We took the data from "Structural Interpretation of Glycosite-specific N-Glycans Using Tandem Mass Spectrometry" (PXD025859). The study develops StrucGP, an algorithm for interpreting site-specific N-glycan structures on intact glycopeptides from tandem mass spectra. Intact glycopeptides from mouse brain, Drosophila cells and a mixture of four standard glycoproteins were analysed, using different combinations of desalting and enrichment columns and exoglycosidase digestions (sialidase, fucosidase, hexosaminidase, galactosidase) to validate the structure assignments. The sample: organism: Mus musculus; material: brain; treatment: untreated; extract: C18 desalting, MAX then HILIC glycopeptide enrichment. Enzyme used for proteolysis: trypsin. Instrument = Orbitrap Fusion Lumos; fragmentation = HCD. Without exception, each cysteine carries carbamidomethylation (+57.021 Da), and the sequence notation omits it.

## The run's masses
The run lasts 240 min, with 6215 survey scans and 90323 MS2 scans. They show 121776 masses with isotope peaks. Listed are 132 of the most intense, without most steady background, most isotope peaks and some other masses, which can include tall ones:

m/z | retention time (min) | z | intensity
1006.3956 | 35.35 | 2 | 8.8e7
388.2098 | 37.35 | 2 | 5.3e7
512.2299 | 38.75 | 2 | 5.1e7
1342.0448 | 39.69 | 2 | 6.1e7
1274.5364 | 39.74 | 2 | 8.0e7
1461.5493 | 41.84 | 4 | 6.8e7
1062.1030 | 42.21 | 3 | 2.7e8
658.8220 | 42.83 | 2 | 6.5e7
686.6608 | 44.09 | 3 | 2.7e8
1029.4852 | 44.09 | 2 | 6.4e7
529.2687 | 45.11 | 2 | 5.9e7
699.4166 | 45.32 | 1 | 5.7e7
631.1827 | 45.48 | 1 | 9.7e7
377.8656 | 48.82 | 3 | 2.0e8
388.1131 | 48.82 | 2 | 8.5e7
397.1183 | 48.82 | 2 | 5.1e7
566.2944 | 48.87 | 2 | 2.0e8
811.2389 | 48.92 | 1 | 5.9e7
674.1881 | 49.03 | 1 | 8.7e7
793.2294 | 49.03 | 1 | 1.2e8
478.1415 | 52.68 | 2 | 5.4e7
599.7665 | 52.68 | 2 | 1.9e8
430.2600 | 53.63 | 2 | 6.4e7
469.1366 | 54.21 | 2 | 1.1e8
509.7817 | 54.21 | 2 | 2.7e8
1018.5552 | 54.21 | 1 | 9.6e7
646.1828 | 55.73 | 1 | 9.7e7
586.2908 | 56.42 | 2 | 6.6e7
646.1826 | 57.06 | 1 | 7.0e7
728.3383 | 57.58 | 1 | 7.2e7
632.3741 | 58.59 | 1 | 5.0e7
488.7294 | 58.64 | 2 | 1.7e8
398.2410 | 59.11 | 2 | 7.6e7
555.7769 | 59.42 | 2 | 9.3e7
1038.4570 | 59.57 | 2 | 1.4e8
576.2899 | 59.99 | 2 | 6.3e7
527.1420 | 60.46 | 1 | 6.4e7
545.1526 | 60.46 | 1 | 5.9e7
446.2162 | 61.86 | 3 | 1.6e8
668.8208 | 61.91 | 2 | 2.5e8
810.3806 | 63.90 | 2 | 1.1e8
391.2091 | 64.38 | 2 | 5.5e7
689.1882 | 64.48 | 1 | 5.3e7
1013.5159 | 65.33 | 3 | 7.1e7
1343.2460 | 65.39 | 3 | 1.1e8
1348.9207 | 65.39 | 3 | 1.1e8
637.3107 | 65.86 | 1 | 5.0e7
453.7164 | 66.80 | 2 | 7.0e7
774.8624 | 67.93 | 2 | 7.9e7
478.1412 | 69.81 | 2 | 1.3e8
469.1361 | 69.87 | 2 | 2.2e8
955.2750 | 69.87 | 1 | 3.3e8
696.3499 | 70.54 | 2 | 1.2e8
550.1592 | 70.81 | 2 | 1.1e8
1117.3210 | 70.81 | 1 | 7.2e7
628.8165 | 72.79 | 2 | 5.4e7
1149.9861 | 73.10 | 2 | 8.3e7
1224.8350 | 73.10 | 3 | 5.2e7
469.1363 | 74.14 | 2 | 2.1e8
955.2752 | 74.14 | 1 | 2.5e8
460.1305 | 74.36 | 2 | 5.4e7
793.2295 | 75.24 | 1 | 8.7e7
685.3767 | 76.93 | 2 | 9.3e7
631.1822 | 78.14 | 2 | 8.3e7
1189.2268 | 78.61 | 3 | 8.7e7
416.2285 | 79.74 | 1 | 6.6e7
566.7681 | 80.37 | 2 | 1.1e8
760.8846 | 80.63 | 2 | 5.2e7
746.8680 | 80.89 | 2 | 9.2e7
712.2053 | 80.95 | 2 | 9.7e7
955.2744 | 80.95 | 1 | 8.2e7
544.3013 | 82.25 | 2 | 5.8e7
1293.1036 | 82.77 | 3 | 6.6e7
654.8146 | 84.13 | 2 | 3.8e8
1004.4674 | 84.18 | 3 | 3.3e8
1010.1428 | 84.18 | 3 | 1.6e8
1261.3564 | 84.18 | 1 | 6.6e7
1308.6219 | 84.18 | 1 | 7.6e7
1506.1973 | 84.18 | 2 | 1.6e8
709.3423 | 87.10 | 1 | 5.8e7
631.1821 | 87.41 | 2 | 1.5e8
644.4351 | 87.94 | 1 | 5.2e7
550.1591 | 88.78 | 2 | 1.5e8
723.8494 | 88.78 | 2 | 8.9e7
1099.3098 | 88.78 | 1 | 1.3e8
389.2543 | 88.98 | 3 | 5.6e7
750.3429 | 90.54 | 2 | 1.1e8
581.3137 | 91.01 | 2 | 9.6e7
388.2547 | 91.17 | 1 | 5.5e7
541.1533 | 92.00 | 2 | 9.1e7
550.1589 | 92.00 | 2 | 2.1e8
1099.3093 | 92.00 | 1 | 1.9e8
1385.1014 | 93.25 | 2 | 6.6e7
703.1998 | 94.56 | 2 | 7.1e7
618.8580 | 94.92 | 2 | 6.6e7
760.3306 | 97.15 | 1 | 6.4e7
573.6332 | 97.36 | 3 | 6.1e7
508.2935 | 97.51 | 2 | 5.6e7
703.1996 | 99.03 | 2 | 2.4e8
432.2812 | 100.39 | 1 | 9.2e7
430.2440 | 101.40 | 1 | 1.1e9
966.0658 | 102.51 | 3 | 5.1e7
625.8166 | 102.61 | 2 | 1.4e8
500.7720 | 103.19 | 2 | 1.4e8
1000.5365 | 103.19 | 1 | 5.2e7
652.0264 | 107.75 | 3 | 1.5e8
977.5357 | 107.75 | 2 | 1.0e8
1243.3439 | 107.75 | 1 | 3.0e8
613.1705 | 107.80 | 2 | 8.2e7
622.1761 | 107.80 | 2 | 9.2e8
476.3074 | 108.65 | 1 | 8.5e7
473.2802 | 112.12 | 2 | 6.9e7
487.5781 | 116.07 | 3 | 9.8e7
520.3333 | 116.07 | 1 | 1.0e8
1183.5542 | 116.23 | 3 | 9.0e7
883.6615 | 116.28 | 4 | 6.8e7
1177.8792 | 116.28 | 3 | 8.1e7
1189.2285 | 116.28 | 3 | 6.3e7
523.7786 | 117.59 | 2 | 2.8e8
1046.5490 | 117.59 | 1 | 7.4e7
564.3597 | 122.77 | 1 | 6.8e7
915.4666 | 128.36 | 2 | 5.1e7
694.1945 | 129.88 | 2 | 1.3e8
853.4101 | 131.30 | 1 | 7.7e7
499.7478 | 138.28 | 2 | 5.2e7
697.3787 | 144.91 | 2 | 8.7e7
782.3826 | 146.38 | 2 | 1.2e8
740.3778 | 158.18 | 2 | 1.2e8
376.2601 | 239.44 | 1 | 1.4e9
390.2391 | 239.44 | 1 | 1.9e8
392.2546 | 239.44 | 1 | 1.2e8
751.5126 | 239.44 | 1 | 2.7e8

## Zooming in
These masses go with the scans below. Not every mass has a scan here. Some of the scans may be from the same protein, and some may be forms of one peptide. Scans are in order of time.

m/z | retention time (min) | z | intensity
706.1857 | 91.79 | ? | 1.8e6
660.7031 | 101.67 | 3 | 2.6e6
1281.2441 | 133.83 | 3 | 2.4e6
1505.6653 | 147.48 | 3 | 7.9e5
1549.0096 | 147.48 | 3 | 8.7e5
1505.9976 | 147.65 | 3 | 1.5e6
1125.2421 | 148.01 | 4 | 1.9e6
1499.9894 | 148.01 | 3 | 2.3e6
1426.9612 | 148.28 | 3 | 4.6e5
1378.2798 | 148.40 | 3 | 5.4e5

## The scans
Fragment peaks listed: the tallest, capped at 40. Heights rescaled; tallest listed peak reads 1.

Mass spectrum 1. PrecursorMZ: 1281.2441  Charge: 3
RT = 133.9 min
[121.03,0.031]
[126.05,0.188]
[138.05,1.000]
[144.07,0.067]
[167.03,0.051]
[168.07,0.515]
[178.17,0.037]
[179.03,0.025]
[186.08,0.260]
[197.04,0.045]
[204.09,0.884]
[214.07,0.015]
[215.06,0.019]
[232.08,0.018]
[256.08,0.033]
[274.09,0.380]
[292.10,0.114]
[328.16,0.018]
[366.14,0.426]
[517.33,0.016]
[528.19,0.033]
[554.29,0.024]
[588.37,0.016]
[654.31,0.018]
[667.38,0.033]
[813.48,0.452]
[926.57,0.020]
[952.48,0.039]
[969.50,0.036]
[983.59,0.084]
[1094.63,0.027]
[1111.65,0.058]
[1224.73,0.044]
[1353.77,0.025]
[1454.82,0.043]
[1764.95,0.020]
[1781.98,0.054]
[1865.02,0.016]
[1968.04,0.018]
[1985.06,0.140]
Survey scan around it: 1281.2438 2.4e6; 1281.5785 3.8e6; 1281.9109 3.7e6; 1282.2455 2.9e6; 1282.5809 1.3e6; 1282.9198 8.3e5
Putative IDs:
1. NN[+2059.7349]VTEIQGIPGAASGLIK, probability 0.90
Protein: Solute carrier family 12 member 5 (Slc12a5, Q91V14)
Fragment assignments:
- y5, 517.33
- y6, 588.37
- y9, 813.48
- y10, 926.57
- y11, 983.59
- y12, 1111.65
- y13, 1224.73
- y14, 1353.77
- y15, 1454.82
- b3, 328.16
- b9, 969.50
- y12-NH3, 1094.63
- b6-NH3, 654.31
- b9-NH3, 952.48
- HexNAc fragment, 138.05
- HexNAc fragment, 144.07
- HexNAc-2H2O, 168.07
- HexNAc-H2O, 186.08
- HexNAc, 204.09
- NeuAc-H2O, 274.09
- NeuAc, 292.10
- HexHexNAc, 366.14
- Hex2HexNAc, 528.19
- Y0, 1781.98
- Y1, 1985.06

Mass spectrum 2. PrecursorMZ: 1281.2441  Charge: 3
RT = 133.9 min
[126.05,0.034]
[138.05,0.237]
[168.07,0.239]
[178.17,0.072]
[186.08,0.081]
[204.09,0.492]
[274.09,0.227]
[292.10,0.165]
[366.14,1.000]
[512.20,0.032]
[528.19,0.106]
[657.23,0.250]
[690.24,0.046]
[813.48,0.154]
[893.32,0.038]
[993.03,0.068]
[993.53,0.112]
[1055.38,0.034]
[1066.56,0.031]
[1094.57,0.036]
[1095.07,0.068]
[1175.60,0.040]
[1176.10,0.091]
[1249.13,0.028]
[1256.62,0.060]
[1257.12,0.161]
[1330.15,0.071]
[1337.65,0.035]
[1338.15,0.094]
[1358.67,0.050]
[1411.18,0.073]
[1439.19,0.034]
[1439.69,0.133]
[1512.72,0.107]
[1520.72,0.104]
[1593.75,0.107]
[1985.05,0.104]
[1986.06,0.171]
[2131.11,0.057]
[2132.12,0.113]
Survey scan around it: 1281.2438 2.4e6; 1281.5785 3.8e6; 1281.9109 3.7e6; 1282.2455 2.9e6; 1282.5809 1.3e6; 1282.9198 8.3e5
Putative IDs: none found

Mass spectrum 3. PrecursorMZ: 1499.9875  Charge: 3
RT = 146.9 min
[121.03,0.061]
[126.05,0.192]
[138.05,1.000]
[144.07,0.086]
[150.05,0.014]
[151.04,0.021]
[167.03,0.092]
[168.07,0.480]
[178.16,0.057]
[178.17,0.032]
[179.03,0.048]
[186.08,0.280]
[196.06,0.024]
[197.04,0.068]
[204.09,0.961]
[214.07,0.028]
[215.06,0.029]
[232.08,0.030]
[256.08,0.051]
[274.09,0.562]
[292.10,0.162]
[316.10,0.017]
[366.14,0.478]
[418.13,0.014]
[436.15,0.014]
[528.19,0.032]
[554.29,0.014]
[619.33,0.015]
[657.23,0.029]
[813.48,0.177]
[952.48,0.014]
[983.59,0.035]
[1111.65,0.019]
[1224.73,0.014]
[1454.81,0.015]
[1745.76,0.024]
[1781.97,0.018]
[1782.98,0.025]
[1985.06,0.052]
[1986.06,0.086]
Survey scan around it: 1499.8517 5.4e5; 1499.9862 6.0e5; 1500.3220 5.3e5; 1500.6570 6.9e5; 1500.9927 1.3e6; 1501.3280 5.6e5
Putative IDs:
1. NNVTEIQGIPGAASGLIK, glycosylated (about 2716 Da of glycan, composition uncertain), probability 0.90
Protein: Solute carrier family 12 member 5 (Slc12a5, Q91V14)
Fragment assignments:
- y9, 813.48
- y11, 983.59
- y12, 1111.65
- y13, 1224.73
- y15, 1454.81
- b9-NH3, 952.48
- HexNAc fragment, 138.05
- HexNAc fragment, 144.07
- HexNAc-2H2O, 168.07
- HexNAc-H2O, 186.08
- HexNAc, 204.09
- NeuAc-H2O, 274.09
- NeuAc, 292.10
- HexHexNAc, 366.14
- Hex2HexNAc, 528.19
- HexHexNAcNeuAc, 657.23
- Y0, 1781.97
- Y1, 1985.06
- Y0 isotope, 1782.98
- Y1 isotope, 1986.06

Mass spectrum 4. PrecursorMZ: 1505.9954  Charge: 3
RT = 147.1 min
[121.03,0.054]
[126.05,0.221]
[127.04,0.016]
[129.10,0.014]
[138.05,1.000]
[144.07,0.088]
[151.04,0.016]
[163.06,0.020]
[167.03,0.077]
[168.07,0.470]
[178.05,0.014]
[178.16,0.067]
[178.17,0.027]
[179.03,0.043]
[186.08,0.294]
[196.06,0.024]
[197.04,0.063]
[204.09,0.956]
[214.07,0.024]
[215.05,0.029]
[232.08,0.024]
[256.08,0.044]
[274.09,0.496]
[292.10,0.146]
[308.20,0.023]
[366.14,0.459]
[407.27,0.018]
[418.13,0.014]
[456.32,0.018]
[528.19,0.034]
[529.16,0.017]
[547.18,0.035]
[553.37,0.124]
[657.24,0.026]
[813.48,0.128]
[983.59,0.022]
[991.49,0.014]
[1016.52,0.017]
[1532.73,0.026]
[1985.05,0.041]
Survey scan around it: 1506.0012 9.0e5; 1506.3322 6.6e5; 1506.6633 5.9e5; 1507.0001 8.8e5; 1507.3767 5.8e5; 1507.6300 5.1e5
Putative IDs: none found

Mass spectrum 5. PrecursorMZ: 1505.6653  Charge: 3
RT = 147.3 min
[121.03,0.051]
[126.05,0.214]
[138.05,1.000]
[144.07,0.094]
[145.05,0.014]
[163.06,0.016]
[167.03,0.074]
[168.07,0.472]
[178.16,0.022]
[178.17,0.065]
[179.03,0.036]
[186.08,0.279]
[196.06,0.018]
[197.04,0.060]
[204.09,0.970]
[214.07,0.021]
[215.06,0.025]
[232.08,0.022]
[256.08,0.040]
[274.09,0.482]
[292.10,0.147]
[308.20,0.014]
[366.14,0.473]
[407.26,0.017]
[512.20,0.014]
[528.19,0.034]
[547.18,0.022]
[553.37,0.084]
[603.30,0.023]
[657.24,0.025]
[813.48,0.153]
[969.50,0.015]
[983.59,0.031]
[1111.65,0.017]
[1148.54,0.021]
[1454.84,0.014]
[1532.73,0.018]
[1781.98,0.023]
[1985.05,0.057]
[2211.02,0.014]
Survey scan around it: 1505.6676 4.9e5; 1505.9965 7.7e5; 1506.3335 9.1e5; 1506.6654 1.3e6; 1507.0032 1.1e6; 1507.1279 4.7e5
Putative IDs:
1. NNVTEIQGIPGAASGLIK, glycosylated (about 2733 Da of glycan, composition uncertain), probability 0.90
Protein: Solute carrier family 12 member 5 (Slc12a5, Q91V14)
Fragment assignments:
- y9, 813.48
- y11, 983.59
- y12, 1111.65
- b9, 969.50
- HexNAc fragment, 138.05
- HexNAc fragment, 144.07
- HexNAc-2H2O, 168.07
- HexNAc-H2O, 186.08
- HexNAc, 204.09
- NeuAc-H2O, 274.09
- NeuAc, 292.10
- HexHexNAc, 366.14
- HexHexNAcFuc, 512.20
- Hex2HexNAc, 528.19
- HexHexNAcNeuAc, 657.24
- Y0, 1781.98
- Y1, 1985.05

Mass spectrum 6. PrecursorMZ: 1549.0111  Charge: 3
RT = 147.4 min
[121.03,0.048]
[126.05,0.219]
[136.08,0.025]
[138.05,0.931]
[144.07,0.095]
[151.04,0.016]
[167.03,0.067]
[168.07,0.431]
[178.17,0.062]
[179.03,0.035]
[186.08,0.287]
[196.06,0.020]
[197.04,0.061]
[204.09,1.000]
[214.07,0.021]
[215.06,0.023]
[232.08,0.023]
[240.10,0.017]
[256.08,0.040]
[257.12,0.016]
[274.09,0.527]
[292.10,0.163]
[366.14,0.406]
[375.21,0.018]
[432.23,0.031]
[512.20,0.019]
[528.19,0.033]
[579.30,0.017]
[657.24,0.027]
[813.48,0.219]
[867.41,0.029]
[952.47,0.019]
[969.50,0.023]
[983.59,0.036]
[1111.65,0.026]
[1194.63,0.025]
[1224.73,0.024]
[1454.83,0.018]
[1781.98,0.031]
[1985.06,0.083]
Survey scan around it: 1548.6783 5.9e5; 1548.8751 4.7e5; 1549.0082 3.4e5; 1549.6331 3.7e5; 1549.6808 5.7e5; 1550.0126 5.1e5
Putative IDs:
1. NNVTEIQGIPGAASGLIK carrying about 2862 Da of N-glycan of unsettled composition, taking the precursor as the M+1 isotope peak, probability 0.90
Protein: Solute carrier family 12 member 5 (Slc12a5, Q91V14)
Fragment assignments:
- y9, 813.48
- y11, 983.59
- y12, 1111.65
- y13, 1224.73
- y15, 1454.83
- b9, 969.50
- b9-NH3, 952.47
- HexNAc fragment, 138.05
- HexNAc fragment, 144.07
- HexNAc-2H2O, 168.07
- HexNAc-H2O, 186.08
- HexNAc, 204.09
- NeuAc-H2O, 274.09
- NeuAc, 292.10
- HexHexNAc, 366.14
- HexHexNAcFuc, 512.20
- Hex2HexNAc, 528.19
- HexHexNAcNeuAc, 657.24
- Y0, 1781.98
- Y1, 1985.06

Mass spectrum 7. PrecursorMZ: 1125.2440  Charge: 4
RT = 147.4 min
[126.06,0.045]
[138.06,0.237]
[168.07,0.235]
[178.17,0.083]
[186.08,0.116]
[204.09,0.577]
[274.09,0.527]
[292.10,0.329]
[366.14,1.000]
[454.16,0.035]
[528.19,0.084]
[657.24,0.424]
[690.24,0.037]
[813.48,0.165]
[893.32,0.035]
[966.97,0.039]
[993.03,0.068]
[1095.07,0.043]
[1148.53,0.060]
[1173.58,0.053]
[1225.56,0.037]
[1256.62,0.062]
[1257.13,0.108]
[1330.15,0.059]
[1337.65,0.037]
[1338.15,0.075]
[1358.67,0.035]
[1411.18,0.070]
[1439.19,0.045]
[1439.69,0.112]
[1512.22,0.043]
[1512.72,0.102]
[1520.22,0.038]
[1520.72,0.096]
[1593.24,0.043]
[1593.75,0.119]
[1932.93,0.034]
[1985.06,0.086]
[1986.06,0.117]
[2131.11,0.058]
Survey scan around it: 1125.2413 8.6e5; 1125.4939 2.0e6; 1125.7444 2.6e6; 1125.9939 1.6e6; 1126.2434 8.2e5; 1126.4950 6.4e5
Putative IDs: none found

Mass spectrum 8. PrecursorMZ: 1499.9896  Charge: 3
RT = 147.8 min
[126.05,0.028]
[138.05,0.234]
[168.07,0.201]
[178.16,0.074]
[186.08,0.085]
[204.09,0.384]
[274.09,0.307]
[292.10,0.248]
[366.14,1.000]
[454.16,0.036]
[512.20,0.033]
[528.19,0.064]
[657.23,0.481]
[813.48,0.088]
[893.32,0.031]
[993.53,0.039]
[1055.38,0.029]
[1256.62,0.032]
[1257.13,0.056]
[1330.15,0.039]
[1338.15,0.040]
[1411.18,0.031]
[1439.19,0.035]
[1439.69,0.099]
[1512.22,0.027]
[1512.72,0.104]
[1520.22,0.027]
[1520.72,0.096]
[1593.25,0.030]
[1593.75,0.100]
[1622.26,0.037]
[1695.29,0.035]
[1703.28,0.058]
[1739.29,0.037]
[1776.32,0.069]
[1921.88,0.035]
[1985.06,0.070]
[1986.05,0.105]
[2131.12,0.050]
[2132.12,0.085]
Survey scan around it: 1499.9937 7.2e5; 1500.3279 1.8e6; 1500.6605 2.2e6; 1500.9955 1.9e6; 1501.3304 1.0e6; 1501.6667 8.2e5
Putative IDs: unidentified

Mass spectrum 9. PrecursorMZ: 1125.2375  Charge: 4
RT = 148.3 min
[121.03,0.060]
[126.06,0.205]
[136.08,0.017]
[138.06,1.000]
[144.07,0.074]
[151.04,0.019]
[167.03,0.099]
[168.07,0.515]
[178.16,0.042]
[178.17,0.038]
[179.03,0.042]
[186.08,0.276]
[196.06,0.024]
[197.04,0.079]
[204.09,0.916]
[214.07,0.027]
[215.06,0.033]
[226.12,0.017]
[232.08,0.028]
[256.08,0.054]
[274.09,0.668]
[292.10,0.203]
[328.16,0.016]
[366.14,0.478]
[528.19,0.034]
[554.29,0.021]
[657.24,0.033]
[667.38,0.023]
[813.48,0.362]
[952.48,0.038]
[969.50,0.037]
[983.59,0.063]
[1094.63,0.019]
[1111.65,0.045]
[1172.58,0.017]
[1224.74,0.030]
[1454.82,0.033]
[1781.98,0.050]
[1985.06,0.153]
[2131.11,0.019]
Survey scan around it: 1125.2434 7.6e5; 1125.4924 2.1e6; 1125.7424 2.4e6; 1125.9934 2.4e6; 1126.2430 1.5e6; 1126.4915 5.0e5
Putative IDs:
1. NN[+2715.9626]VTEIQGIPGAASGLIK, probability 0.90
Protein: Solute carrier family 12 member 5 (Slc12a5, Q91V14)
Fragment assignments:
- y9, 813.48
- y11, 983.59
- y12, 1111.65
- y13, 1224.74
- y15, 1454.82
- b3, 328.16
- b9, 969.50
- y12-NH3, 1094.63
- b9-NH3, 952.48
- HexNAc fragment, 138.06
- HexNAc fragment, 144.07
- HexNAc-2H2O, 168.07
- HexNAc-H2O, 186.08
- HexNAc, 204.09
- NeuAc-H2O, 274.09
- NeuAc, 292.10
- HexHexNAc, 366.14
- Hex2HexNAc, 528.19
- HexHexNAcNeuAc, 657.24
- Y0, 1781.98
- Y1, 1985.06
- Y1+Fuc, 2131.11
- int(PGA), 226.12

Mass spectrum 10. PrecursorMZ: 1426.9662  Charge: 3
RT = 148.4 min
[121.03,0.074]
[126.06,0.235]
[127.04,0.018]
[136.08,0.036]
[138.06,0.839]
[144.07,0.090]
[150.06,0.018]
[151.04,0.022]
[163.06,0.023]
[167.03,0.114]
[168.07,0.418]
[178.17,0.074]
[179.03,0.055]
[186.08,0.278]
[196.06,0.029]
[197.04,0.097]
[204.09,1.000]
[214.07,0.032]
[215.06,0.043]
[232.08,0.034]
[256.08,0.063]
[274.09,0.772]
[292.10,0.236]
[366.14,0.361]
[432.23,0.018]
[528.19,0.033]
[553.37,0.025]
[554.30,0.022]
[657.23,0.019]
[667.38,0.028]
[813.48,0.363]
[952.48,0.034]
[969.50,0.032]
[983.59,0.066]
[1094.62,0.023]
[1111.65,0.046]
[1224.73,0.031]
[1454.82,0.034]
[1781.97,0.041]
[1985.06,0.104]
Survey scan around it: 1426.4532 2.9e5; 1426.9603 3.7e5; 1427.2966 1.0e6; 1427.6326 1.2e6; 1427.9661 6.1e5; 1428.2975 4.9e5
Putative IDs:
1. NNVTEIQGIPGAASGLIK plus an N-glycan near 2497 Da; its composition is open, probability 0.90
Protein: Solute carrier family 12 member 5 (Slc12a5, Q91V14)
Fragment assignments:
- y9, 813.48
- y11, 983.59
- y12, 1111.65
- y13, 1224.73
- y15, 1454.82
- b9, 969.50
- y12-NH3, 1094.62
- b9-NH3, 952.48
- HexNAc fragment, 138.06
- HexNAc fragment, 144.07
- HexNAc-2H2O, 168.07
- HexNAc-H2O, 186.08
- HexNAc, 204.09
- NeuAc-H2O, 274.09
- NeuAc, 292.10
- HexHexNAc, 366.14
- Hex2HexNAc, 528.19
- HexHexNAcNeuAc, 657.23
- Y0, 1781.97
- Y1, 1985.06

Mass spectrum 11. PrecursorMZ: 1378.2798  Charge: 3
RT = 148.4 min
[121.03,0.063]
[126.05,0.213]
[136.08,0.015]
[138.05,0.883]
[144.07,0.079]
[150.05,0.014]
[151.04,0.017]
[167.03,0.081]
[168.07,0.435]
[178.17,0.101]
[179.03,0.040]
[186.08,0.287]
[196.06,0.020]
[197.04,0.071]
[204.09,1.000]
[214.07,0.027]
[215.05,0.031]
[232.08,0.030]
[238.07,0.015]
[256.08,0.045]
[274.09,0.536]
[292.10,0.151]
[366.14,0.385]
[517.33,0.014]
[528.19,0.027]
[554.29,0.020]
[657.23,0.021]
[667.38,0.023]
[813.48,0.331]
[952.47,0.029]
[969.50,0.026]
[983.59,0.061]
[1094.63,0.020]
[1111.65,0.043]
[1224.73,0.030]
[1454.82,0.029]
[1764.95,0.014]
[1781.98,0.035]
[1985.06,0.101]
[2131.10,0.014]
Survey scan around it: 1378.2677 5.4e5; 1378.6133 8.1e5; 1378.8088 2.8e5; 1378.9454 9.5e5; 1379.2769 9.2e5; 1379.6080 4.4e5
Putative IDs:
1. NN[+2350.8304]VTEIQGIPGAASGLIK, probability 0.90
Protein: Solute carrier family 12 member 5 (Slc12a5, Q91V14)
Fragment assignments:
- y5, 517.33
- y9, 813.48
- y11, 983.59
- y12, 1111.65
- y13, 1224.73
- y15, 1454.82
- b9, 969.50
- b9-NH3, 952.47
- HexNAc fragment, 138.05
- HexNAc fragment, 144.07
- HexNAc-2H2O, 168.07
- HexNAc-H2O, 186.08
- HexNAc, 204.09
- NeuAc-H2O, 274.09
- NeuAc, 292.10
- HexHexNAc, 366.14
- Hex2HexNAc, 528.19
- HexHexNAcNeuAc, 657.23
- Y0, 1781.98
- Y1, 1985.06
- Y1+Fuc, 2131.10

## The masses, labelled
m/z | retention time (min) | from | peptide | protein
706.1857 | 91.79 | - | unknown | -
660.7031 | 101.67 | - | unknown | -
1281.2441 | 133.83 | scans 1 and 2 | NN[+2059.7349]VTEIQGIPGAASGLIK | Slc12a5
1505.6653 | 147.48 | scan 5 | NNVTEIQGIPGAASGLIK with an N-glycan of about 2733 Da, composition not settled | Slc12a5
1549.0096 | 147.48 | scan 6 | NNVTEIQGIPGAASGLIK carrying about 2862 Da of N-glycan of unsettled composition, taking the precursor as the M+1 isotope peak | Slc12a5
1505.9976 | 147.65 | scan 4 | unknown | -
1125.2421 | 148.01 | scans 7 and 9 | NN[+2715.9626]VTEIQGIPGAASGLIK | Slc12a5
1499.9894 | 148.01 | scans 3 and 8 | NNVTEIQGIPGAASGLIK with an N-glycan of about 2716 Da, composition not settled | Slc12a5
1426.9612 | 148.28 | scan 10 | NNVTEIQGIPGAASGLIK plus an N-glycan near 2497 Da; its composition is open | Slc12a5
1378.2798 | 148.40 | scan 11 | NN[+2350.8304]VTEIQGIPGAASGLIK | Slc12a5